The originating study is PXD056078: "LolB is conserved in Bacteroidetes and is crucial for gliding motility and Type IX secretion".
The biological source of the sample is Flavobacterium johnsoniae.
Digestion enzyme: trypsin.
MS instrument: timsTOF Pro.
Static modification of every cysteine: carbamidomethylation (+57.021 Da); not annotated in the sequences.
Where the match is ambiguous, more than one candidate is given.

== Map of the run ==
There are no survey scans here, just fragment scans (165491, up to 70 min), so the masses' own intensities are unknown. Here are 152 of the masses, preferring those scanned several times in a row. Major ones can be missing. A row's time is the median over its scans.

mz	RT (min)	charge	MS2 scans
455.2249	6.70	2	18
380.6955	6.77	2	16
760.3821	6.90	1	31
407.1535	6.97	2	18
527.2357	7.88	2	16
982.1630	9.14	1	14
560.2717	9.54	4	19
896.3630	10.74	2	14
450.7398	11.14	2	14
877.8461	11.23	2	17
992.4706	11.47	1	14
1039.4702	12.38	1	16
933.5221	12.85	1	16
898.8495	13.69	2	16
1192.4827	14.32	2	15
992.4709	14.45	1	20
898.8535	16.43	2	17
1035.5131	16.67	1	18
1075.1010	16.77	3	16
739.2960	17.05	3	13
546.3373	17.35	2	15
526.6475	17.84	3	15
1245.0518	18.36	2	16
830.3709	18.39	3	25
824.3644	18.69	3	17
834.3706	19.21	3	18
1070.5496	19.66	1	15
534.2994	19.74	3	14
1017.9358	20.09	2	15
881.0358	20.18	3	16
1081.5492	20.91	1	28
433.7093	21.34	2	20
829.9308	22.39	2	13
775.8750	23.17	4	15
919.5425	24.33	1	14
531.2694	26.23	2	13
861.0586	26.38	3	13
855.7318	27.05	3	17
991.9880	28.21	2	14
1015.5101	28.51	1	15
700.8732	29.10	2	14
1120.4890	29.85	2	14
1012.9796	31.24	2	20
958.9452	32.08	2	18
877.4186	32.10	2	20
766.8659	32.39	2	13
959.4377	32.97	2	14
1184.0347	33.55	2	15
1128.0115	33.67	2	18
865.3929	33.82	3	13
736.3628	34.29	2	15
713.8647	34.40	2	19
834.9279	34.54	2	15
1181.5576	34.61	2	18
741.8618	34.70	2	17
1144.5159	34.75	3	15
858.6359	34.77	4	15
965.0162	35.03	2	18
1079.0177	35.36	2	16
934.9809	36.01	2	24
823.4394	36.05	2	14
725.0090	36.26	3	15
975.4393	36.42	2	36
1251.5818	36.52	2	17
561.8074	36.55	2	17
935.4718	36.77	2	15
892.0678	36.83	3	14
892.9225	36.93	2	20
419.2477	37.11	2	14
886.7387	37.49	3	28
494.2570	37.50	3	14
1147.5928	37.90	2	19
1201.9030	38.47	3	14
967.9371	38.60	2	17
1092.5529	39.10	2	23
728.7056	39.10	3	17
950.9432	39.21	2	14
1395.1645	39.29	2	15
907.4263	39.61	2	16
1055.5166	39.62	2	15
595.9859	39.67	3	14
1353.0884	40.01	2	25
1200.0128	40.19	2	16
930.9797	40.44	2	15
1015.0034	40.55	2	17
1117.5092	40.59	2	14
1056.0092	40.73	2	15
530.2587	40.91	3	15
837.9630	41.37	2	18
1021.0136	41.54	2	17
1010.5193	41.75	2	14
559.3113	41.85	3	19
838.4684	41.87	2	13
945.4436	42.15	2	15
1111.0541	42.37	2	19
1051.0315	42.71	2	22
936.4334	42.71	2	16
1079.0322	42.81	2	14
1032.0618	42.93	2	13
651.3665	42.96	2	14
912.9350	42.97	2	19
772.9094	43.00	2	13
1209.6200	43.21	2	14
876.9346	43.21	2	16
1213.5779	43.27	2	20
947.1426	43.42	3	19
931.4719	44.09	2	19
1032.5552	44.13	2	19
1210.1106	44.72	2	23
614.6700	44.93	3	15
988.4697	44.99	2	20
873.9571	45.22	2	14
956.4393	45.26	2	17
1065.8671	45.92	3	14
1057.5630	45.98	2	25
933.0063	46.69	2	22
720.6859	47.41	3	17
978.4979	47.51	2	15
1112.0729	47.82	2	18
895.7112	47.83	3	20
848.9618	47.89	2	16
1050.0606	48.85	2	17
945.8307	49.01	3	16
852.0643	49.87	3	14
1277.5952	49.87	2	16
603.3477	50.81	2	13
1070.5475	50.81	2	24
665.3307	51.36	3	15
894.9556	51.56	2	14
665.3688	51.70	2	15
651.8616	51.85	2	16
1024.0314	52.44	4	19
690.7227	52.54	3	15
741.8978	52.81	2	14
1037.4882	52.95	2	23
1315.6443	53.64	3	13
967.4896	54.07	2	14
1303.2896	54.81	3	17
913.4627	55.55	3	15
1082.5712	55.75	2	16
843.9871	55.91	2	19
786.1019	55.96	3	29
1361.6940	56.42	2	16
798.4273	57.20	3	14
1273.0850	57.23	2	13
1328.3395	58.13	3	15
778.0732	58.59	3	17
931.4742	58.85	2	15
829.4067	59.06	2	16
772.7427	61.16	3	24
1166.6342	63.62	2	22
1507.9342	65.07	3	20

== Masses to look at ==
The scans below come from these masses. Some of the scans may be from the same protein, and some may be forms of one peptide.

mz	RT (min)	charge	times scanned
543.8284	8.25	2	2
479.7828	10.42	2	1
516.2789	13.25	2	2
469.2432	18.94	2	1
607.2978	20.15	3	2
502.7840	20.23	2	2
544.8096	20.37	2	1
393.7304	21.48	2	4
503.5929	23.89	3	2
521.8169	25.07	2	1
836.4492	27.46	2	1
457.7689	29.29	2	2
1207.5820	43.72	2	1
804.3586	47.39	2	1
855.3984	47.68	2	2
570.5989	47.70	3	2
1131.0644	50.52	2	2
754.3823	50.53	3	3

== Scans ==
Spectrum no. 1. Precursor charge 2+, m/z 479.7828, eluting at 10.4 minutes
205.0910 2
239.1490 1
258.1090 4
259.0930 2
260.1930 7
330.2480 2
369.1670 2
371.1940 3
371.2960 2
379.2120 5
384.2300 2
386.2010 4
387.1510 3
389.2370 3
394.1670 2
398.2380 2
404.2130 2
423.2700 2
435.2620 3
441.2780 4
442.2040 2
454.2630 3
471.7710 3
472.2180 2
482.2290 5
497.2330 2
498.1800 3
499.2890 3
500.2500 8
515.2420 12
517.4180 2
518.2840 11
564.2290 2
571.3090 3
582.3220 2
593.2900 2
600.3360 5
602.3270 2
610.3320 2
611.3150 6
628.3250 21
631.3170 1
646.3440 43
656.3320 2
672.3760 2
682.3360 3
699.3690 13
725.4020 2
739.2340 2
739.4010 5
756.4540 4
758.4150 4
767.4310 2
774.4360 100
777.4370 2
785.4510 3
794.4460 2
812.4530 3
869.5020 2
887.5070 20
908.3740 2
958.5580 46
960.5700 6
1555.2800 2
Fragment assignments: [(260.1930, "y2 +IK"), (389.2370, "y3 +E"), (518.2840, "y4 +E"), (646.3440, "y5 +Q"), (774.4360, "y6 +K"), (887.5070, "y7 +I"), (441.2780, "b4"), (699.3690, "b6 +EE"), (812.4530, "b7 +I"), (628.3250, "y5-H2O"), (379.2120, "y6-NH3^2"), (869.5020, "y7-H2O"), (435.2620, "y7-H2O^2"), (423.2700, "b4-H2O"), (682.3360, "b6-NH3"), (794.4460, "b7-H2O"), (958.5580, "p"), (258.1090, "int(QE)"), (259.0930, "int(EE)"), (386.2010, "int(KQE)"), (387.1510, "int(QEE)"), (499.2890, "int(IKQE)")]
Matches:
1. AIKQEEIK - confident
Protein: Trigger factor, N-terminal domain protein (Fjoh_1701, A5FJ86)

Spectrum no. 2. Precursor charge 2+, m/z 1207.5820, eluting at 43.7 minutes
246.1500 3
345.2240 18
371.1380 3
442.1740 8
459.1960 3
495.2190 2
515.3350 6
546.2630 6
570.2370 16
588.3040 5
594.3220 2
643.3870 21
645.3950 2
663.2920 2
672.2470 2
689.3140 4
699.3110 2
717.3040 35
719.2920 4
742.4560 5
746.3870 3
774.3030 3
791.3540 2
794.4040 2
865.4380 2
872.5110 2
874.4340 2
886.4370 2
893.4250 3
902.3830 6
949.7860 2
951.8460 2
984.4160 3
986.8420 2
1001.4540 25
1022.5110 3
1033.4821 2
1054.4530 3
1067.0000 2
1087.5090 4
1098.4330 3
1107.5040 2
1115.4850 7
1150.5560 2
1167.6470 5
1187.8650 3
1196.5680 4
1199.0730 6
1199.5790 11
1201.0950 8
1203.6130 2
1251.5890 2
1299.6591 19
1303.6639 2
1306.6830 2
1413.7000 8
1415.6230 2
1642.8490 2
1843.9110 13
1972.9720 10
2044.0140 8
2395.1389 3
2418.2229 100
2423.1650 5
Fragment assignments: [(345.2240, "y3 +VAR"), (515.3350, "y5 +GI"), (643.3870, "y6 +Q"), (742.4560, "y7 +V"), (1299.6591, "y12"), (1413.7000, "y13 +N"), (1972.9720, "y18"), (2044.0140, "y19 +A"), (1022.5110, "y19^2"), (371.1380, "b3 +[-17.0265]-QQM"), (442.1740, "b4 +A"), (570.2370, "b5 +Q"), (717.3040, "b6 +F"), (902.3830, "b8 +GQ"), (1001.4540, "b9 +V"), (1115.4850, "b10 +N"), (984.4160, "b9-NH3"), (1199.0730, "p-NH3^2"), (1199.5790, "p-NH3^2 M+1")]
Matches:
1. [-17.0265]-QQMAQFGQVNPSDEEVQGIVAR - confident
Protein: Trigger factor, N-terminal domain protein (Fjoh_1701, A5FJ86)

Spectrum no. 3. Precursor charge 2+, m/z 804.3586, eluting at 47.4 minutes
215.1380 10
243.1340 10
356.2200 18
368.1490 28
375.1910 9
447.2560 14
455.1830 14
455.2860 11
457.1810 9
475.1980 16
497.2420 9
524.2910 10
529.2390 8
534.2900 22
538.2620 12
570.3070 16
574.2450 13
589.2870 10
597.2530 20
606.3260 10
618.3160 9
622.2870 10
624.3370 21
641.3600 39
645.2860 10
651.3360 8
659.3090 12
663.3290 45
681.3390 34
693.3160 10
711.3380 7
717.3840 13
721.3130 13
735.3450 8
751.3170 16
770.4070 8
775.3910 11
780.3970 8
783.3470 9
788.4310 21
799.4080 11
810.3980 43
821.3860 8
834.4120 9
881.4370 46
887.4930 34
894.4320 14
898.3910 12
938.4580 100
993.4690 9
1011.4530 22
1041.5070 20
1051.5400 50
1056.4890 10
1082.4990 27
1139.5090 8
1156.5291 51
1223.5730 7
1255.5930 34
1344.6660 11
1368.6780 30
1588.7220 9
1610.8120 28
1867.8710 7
Fragment assignments: [(368.1490, "y3 +YGE"), (455.1830, "y4 +S"), (597.2530, "y6 +AA"), (751.3170, "b6"), (898.3910, "b7 +F"), (1011.4530, "b8 +I"), (1082.4990, "b9 +A"), (993.4690, "b8-H2O")]
Matches:
1. EVTYEEFIAASYGE - probable
Protein: Trigger factor, N-terminal domain protein (Fjoh_1701, A5FJ86)
Probably mixed in: VGAVNSIFVGSSNELGAFESGATAK, charge 3, m/z 804.74; its peaks: y5 447.2560, y6 534.2900, b7 641.3600, y7 663.3290, b8 788.4310, y8 810.3980, y9 881.4370, y10 938.4580, y11 1051.5400

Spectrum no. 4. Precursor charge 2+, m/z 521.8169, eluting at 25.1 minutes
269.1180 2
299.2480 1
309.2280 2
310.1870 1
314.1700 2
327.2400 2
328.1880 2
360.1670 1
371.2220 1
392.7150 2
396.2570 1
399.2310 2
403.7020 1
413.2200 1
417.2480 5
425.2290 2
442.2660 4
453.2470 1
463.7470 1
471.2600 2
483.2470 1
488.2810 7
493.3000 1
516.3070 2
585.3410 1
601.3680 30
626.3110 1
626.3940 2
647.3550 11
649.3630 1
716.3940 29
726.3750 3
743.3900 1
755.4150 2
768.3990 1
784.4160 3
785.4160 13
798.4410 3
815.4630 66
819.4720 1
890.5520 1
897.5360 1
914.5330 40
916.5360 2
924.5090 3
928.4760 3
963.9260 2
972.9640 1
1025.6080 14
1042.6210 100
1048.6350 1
Fragment assignments: [(417.2480, "y3 +LER"), (488.2810, "y4 +A"), (601.3680, "y5 +L"), (716.3940, "y6 +D"), (815.4630, "y7 +V"), (914.5330, "y8 +V"), (327.2400, "b3 +KVV"), (442.2660, "b4 +D"), (626.3940, "b6 +LA"), (399.2310, "y3-H2O"), (471.2600, "y4-NH3"), (798.4410, "y7-NH3"), (309.2280, "b3-H2O"), (299.2480, "a3"), (1042.6210, "p"), (314.1700, "int(VVD)"), (328.1880, "int(VDL)")]
Matches:
1. KVVDLALER - confident
Protein: Trigger factor, N-terminal domain protein (Fjoh_1701, A5FJ86)

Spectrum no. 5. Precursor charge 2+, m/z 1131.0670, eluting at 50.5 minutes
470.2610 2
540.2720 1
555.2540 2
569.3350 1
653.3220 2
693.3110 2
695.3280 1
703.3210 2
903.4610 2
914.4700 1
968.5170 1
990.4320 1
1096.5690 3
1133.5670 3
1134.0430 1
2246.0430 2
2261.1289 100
Fragment assignments: [(693.3110, "y5"), (470.2610, "b5"), (569.3350, "b6 +V"), (2261.1289, "p")]
Matches:
1. VAIDAVNETIVMNVVHMDYK - possible
Protein: Trigger factor, N-terminal domain protein (Fjoh_1701, A5FJ86), if the peptide is right

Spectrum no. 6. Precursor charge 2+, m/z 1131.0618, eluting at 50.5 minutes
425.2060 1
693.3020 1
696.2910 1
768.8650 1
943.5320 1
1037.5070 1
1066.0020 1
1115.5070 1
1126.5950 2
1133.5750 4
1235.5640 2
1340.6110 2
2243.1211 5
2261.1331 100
Fragment assignments: [(425.2060, "y3 +DYK"), (693.3020, "y5 +HM"), (1037.5070, "y18-NH3^2"), (2261.1331, "p")]
Matches:
1. VAIDAVNETIVMNVVHMDYK - possible
Protein: Trigger factor, N-terminal domain protein (Fjoh_1701, A5FJ86), if the peptide is right

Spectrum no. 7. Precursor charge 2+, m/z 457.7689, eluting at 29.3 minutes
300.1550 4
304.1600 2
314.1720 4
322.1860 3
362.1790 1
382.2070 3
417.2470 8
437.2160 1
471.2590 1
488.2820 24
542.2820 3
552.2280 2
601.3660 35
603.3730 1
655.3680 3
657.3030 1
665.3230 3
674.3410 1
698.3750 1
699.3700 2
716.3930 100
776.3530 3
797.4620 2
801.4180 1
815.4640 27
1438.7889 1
Compared with scan 4, the neutral mass is about 128.10 Da lighter. Recurring here: scan 4's y3, y4, y5, y6 and y7. Moved by the same mass: that scan's b4 to 314.1720 (b3 here).
Fragment assignments: [(304.1600, "y2 +ER"), (417.2470, "y3 +L"), (488.2820, "y4 +A"), (601.3660, "y5 +L"), (716.3930, "y6 +D"), (815.4640, "y7 +V"), (314.1720, "b3 +VVD"), (471.2590, "y4-NH3"), (698.3750, "y6-H2O"), (699.3700, "y6-NH3"), (797.4620, "y7-H2O"), (300.1550, "int(DLA)")]
Matches:
1. VVDLALER - confident
Protein: Trigger factor, N-terminal domain protein (Fjoh_1701, A5FJ86)

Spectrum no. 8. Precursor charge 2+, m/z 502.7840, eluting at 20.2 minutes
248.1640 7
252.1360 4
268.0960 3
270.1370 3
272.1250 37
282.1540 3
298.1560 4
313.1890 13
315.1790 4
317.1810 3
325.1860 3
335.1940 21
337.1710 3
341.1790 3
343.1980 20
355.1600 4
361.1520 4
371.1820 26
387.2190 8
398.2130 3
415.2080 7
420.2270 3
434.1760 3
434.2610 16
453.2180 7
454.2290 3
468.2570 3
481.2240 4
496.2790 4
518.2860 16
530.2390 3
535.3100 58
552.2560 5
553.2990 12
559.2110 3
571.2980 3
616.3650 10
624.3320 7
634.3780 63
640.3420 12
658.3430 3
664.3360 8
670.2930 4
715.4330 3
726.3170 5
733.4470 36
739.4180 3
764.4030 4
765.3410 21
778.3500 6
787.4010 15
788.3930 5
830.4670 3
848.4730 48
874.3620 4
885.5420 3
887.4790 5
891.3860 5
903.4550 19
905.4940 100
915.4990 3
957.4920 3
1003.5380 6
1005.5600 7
Fragment assignments: [(248.1640, "y2 +TK"), (335.1940, "y3 +S"), (434.2610, "y4 +V"), (535.3100, "y5 +T"), (634.3780, "y6 +V"), (733.4470, "y7 +V"), (848.4730, "y8 +D"), (905.4940, "y9 +G"), (272.1250, "b3 +VGD"), (317.1810, "y3-H2O"), (518.2860, "y5-NH3"), (616.3650, "y6-H2O"), (715.4330, "y7-H2O"), (830.4670, "y8-H2O"), (887.4790, "y9-H2O"), (553.2990, "b6-H2O")]
Matches:
1. VGDVVTVSTK - confident
Protein: Trigger factor, N-terminal domain protein (Fjoh_1701, A5FJ86)

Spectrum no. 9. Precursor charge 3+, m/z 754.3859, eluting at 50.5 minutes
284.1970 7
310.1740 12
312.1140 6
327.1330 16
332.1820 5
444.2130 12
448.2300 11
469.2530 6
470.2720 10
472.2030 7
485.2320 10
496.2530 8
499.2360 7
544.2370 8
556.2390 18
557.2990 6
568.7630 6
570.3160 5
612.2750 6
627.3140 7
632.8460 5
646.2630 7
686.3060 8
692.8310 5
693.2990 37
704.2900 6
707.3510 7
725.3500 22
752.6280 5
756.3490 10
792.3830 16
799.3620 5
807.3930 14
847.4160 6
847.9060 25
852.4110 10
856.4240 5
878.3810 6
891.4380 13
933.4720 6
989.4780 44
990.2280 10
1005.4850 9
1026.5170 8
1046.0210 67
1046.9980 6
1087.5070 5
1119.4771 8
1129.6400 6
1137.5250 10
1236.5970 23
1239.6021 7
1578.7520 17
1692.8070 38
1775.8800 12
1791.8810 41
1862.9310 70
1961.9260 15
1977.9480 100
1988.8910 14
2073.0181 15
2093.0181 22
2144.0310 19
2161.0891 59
Fragment assignments: [(310.1740, "y2 +YK"), (556.2390, "y4 +MD"), (693.2990, "y5 +H"), (792.3830, "y6 +V"), (891.4380, "y7 +V"), (1005.4850, "y8 +N"), (568.7630, "y9^2 +M"), (1578.7520, "y13"), (1692.8070, "y14 +N"), (1791.8810, "y15 +V"), (1862.9310, "y16 +A"), (1977.9480, "y17 +D"), (989.4780, "y17^2"), (1046.0210, "y18^2 +I"), (284.1970, "b3 +VAI"), (1119.4771, "y9-NH3"), (2073.0181, "y18-H2O"), (2144.0310, "y19-H2O")]
Matches:
1. VAIDAVNETIVMNVVHMDYK - confident
Protein: Trigger factor, N-terminal domain protein (Fjoh_1701, A5FJ86)

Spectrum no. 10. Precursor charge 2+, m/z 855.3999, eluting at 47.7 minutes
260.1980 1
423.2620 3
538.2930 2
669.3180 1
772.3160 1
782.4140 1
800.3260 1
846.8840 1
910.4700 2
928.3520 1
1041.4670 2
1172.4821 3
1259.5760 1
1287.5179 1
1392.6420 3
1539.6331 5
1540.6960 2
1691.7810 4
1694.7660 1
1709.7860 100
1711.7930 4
Fragment assignments: [(260.1980, "y2 +LK"), (423.2620, "y3 +Y"), (538.2930, "y4 +D"), (669.3180, "y5 +M"), (782.4140, "y6 +L"), (910.4700, "y7 +Q"), (800.3260, "b7"), (1041.4670, "b9 +QL"), (1287.5179, "b11 +MD"), (1259.5760, "y10-H2O"), (846.8840, "p-NH3^2"), (1709.7860, "p")]
Matches:
1. GLFDDDHQLMDYLK - probable
Protein: Trigger factor, N-terminal domain protein (Fjoh_1701, A5FJ86)

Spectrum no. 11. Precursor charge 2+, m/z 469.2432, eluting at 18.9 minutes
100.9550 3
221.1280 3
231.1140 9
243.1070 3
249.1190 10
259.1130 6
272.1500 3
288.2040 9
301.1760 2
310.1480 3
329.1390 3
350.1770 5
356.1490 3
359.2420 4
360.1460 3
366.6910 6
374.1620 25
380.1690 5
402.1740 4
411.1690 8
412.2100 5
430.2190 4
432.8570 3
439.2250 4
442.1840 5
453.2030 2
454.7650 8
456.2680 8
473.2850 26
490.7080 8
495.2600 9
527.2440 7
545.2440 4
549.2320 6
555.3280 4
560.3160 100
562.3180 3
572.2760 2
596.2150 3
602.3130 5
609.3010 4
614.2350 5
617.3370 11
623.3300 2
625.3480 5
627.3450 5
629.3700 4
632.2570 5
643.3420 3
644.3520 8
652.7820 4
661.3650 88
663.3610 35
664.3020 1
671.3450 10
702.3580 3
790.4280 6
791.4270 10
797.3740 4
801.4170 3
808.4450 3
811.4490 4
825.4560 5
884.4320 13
Fragment assignments: [(288.2040, "y2 +IR"), (359.2420, "y3 +A"), (473.2850, "y4 +N"), (560.3160, "y5 +S"), (661.3650, "y6 +T"), (272.1500, "y5-NH3^2"), (790.4280, "y7-H2O")]
Matches:
1. EFTSNAIR - confident
Protein: Trigger factor, N-terminal domain protein (Fjoh_1701, A5FJ86)

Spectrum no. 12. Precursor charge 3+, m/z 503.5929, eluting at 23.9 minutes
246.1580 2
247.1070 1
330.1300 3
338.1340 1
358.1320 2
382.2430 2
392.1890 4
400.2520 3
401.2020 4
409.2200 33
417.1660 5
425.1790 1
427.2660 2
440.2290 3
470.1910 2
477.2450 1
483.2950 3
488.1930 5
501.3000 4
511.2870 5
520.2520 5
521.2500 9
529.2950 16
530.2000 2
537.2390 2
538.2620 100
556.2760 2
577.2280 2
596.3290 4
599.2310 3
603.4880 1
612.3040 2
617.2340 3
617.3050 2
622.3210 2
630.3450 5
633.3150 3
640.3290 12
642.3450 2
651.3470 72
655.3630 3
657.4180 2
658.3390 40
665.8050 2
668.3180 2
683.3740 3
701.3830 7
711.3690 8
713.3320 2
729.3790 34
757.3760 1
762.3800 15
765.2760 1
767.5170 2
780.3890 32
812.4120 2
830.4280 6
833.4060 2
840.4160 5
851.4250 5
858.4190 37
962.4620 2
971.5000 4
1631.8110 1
Fragment assignments: [(246.1580, "y2 +AR"), (409.2200, "y3 +Y"), (538.2620, "y4 +E"), (651.3470, "y5 +I"), (780.3890, "y6 +E"), (851.4250, "y7 +A"), (400.2520, "b4"), (529.2950, "b5 +E"), (658.3390, "b6 +E"), (729.3790, "b7 +A"), (858.4190, "b8 +E"), (971.5000, "b9 +I"), (392.1890, "y3-NH3"), (520.2520, "y4-H2O"), (762.3800, "y6-H2O"), (833.4060, "y7-H2O"), (962.4620, "y8-H2O"), (382.2430, "b4-H2O"), (511.2870, "b5-H2O"), (640.3290, "b6-H2O"), (711.3690, "b7-H2O"), (840.4160, "b8-H2O"), (477.2450, "b9-H2O^2"), (501.3000, "a5"), (630.3450, "a6"), (701.3830, "a7"), (830.4280, "a8"), (330.1300, "int(AEE)"), (401.2020, "int(LSAE)")]
Matches:
1. KLSAEEAEIEYAR - confident
Protein: Trigger factor, N-terminal domain protein (Fjoh_1701, A5FJ86)

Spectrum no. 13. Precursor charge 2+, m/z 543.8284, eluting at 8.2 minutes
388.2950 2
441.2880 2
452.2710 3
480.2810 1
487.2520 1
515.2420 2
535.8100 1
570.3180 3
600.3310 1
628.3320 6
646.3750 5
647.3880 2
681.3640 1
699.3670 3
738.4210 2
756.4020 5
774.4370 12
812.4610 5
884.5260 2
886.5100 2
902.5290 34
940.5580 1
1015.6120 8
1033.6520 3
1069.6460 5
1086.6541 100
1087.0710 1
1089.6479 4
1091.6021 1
Against scan 1, this peptide measures about 128.09 Da heavier. Recurring here: scan 1's b4, b6 and b7. Moved by the same mass: that scan's y4 to 646.3750 (y5 here), y5 to 774.4370 (y6 here), y6 to 902.5290 (y7 here), y7 to 1015.6120 (y8 here).
Fragment assignments: [(388.2950, "y3 +IKK"), (646.3750, "y5 +EE"), (774.4370, "y6 +Q"), (902.5290, "y7 +K"), (1015.6120, "y8 +I"), (441.2880, "b4"), (570.3180, "b5 +E"), (699.3670, "b6 +E"), (812.4610, "b7 +I"), (940.5580, "b8 +K"), (884.5260, "y7-H2O"), (681.3640, "b6-H2O"), (1086.6541, "p")]
Matches:
1. AIKQEEIKK - confident
Protein: Trigger factor, N-terminal domain protein (Fjoh_1701, A5FJ86)

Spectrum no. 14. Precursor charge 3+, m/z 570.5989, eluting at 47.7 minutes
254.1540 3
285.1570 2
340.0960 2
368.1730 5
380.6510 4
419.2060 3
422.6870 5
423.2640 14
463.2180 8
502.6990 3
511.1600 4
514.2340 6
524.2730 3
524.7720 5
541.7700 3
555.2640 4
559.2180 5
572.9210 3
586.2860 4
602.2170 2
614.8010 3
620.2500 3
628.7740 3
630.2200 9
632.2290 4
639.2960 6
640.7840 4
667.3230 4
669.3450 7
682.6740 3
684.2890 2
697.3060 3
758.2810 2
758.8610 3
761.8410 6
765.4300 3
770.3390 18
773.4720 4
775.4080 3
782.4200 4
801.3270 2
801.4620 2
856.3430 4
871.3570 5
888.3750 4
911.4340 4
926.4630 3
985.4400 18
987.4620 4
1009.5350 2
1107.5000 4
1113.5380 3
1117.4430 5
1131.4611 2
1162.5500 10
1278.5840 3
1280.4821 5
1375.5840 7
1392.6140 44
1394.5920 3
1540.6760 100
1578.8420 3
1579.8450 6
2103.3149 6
Fragment assignments: [(423.2640, "y3 +YLK"), (782.4200, "y6 +LMD"), (524.2730, "y8^2 +HQ"), (1162.5500, "y9 +D"), (639.2960, "y10^2 +D"), (1392.6140, "y11 +D"), (770.3390, "y12^2 +F"), (1375.5840, "y11-NH3"), (761.8410, "y12-NH3^2")]
Matches:
1. GLFDDDHQLMDYLK - confident
Protein: Trigger factor, N-terminal domain protein (Fjoh_1701, A5FJ86)

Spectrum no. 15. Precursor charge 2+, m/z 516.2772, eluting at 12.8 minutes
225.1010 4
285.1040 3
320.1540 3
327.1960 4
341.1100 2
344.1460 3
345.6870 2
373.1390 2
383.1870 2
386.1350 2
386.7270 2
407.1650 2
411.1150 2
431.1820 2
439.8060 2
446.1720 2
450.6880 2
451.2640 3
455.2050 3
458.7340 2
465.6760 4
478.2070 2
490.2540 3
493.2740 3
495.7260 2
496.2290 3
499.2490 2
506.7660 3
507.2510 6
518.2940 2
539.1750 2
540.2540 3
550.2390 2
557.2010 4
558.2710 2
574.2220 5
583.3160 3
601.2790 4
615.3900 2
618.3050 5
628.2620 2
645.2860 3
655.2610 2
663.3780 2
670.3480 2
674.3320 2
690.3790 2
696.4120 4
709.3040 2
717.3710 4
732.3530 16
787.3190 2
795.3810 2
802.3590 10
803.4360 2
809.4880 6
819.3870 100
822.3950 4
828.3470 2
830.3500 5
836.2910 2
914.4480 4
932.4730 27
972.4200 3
Fragment assignments: [(490.2540, "y4"), (618.3050, "y5 +Q"), (732.3530, "y6 +N"), (819.3870, "y7 +S"), (932.4730, "y8 +L"), (601.2790, "y5-NH3"), (802.3590, "y7-NH3"), (914.4480, "y8-H2O"), (344.1460, "int(DEV)"), (373.1390, "int(QDE)")]
Matches:
1. VLSNQDEVK - probable
Protein: Trigger factor, N-terminal domain protein (Fjoh_1701, A5FJ86)

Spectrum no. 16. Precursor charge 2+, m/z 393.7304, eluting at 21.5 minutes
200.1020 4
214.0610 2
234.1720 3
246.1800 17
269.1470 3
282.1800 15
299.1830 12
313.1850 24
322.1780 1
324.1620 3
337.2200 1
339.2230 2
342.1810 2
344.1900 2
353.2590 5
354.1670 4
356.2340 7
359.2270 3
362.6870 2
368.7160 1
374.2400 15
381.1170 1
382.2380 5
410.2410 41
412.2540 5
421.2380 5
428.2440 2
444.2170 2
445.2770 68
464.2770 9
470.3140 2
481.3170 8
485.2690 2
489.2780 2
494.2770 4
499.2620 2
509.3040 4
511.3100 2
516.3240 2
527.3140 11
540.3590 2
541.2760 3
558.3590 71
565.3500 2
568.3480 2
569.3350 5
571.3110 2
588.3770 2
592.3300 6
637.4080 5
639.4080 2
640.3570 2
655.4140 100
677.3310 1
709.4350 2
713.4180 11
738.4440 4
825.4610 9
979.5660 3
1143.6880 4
Fragment assignments: [(246.1800, "y2 +VK"), (374.2400, "y3 +Q"), (445.2770, "y4 +A"), (558.3590, "y5 +L"), (655.4140, "y6 +P"), (342.1810, "b3 +MPL"), (541.2760, "b5 +AQ"), (640.3570, "b6 +V"), (428.2440, "y4-NH3"), (200.1020, "int(AQ)"), (282.1800, "int(PLA)"), (313.1850, "int(LAQ)"), (410.2410, "int(PLAQ)"), (412.2540, "int(LAQV)"), (509.3040, "int(PLAQV)")]
Matches:
1. MPLAQVK - confident
Protein: Trigger factor, N-terminal domain protein (Fjoh_1701, A5FJ86)

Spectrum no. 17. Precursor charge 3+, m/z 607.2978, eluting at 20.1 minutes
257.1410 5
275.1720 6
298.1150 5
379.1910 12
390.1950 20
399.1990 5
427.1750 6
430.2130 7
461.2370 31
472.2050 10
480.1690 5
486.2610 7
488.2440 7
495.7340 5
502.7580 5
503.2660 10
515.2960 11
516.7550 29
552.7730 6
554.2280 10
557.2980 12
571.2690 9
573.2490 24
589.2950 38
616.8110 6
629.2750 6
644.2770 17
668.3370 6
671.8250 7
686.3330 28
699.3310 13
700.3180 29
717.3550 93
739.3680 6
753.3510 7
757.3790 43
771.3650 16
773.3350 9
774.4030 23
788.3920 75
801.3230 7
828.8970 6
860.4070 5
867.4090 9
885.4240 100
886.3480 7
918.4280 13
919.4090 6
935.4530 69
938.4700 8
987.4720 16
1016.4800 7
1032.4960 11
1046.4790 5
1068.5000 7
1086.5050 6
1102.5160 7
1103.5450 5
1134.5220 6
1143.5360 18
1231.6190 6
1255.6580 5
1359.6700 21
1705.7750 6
Fragment assignments: [(275.1720, "y2 +QK"), (390.1950, "y3 +D"), (461.2370, "y4 +A"), (589.2950, "y5 +Q"), (717.3550, "y6 +Q"), (788.3920, "y7 +A"), (935.4530, "y8 +F"), (486.2610, "b4"), (557.2980, "b5 +A"), (686.3330, "b6 +E"), (757.3790, "b7 +A"), (379.1910, "b7^2"), (885.4240, "b8 +Q"), (1032.4960, "b9 +F"), (516.7550, "b9^2"), (1103.5450, "b10 +A"), (1231.6190, "b11 +Q"), (1359.6700, "b12 +Q"), (699.3310, "y6-H2O"), (700.3180, "y6-NH3"), (771.3650, "y7-NH3"), (918.4280, "y8-NH3"), (1046.4790, "y9-NH3"), (668.3370, "b6-H2O"), (739.3680, "b7-H2O"), (867.4090, "b8-H2O"), (1086.5050, "b10-NH3"), (671.8250, "b12-NH3^2"), (399.1990, "int(AQQA)")]
Matches:
1. IKEDAEAQFAQQADQK - confident
Protein: Trigger factor, N-terminal domain protein (Fjoh_1701, A5FJ86)

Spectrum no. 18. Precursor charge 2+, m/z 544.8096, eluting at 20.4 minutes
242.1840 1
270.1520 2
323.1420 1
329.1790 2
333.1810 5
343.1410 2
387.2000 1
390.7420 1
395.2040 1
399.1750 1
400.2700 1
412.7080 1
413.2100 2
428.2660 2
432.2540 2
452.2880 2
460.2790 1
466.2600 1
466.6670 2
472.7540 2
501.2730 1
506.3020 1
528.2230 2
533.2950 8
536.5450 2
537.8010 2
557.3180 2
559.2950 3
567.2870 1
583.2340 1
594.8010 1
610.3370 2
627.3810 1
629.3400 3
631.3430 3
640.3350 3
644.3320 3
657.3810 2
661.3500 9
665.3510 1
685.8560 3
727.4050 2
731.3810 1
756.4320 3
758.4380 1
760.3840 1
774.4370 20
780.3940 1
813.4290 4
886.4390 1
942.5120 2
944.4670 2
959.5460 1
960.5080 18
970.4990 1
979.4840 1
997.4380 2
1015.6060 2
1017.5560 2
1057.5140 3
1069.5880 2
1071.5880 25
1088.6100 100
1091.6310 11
Fragment assignments: [(333.1810, "y3 +GEK"), (533.2950, "y5 +TV"), (661.3500, "y6 +Q"), (774.4370, "y7 +L"), (960.5080, "y8 +W"), (428.2660, "b3 +KWL"), (657.3810, "b5 +QT"), (756.4320, "b6 +V"), (942.5120, "b8 +GE"), (644.3320, "y6-NH3"), (270.1520, "b4-NH3^2"), (640.3350, "b5-NH3"), (400.2700, "a3"), (1088.6100, "p")]
Matches:
1. KWLQTVGEK - confident
Protein: Trigger factor, N-terminal domain protein (Fjoh_1701, A5FJ86)

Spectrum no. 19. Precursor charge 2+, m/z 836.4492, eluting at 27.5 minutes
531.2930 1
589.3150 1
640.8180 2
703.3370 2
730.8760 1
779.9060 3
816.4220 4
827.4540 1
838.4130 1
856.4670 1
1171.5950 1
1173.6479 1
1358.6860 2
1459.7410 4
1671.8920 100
Fragment assignments: [(531.2930, "y4"), (703.3370, "y6 +DG"), (816.4220, "y7 +I"), (1358.6860, "y12"), (1459.7410, "y13 +T"), (779.9060, "y14^2 +V"), (1671.8920, "p")]
Matches:
1. IVTADDKLIDGQVER - probable
Protein: Trigger factor, N-terminal domain protein (Fjoh_1701, A5FJ86)

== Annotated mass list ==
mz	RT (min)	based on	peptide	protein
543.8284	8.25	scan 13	AIKQEEIKK	Trigger factor, N-terminal domain protein (A5FJ86)
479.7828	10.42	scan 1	AIKQEEIK	Trigger factor, N-terminal domain protein (A5FJ86)
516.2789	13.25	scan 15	VLSNQDEVK	Trigger factor, N-terminal domain protein (A5FJ86)
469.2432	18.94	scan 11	EFTSNAIR	Trigger factor, N-terminal domain protein (A5FJ86)
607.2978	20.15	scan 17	IKEDAEAQFAQQADQK	Trigger factor, N-terminal domain protein (A5FJ86)
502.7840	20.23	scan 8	VGDVVTVSTK	Trigger factor, N-terminal domain protein (A5FJ86)
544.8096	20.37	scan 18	KWLQTVGEK	Trigger factor, N-terminal domain protein (A5FJ86)
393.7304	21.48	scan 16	MPLAQVK	Trigger factor, N-terminal domain protein (A5FJ86)
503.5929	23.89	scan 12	KLSAEEAEIEYAR	Trigger factor, N-terminal domain protein (A5FJ86)
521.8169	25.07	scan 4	KVVDLALER	Trigger factor, N-terminal domain protein (A5FJ86)
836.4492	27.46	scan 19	IVTADDKLIDGQVER	Trigger factor, N-terminal domain protein (A5FJ86)
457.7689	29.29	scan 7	VVDLALER	Trigger factor, N-terminal domain protein (A5FJ86)
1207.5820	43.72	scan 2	[-17.0265]-QQMAQFGQVNPSDEEVQGIVAR	Trigger factor, N-terminal domain protein (A5FJ86)
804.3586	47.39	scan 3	EVTYEEFIAASYGE	Trigger factor, N-terminal domain protein (A5FJ86)
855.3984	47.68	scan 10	GLFDDDHQLMDYLK	Trigger factor, N-terminal domain protein (A5FJ86)
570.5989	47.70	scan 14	GLFDDDHQLMDYLK	Trigger factor, N-terminal domain protein (A5FJ86)
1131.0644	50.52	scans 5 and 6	VAIDAVNETIVMNVVHMDYK (uncertain)	Trigger factor, N-terminal domain protein (A5FJ86), if the peptide is right
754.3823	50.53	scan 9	VAIDAVNETIVMNVVHMDYK	Trigger factor, N-terminal domain protein (A5FJ86)

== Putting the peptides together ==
- Scans 1, 2, 3, 4, 7, 8, 9, 10, 11, 12, 13, 14, 15, 16, 17, 18 and 19: 16 peptides of Trigger factor, N-terminal domain protein (Fjoh_1701, A5FJ86). These scans cover residues 6-25, 36-42, 61-77, 131-145, 200-223, 275-290, 314-335, 364-402 and 427-440 of its 440 residues. Scans 5 and 6 may belong here too.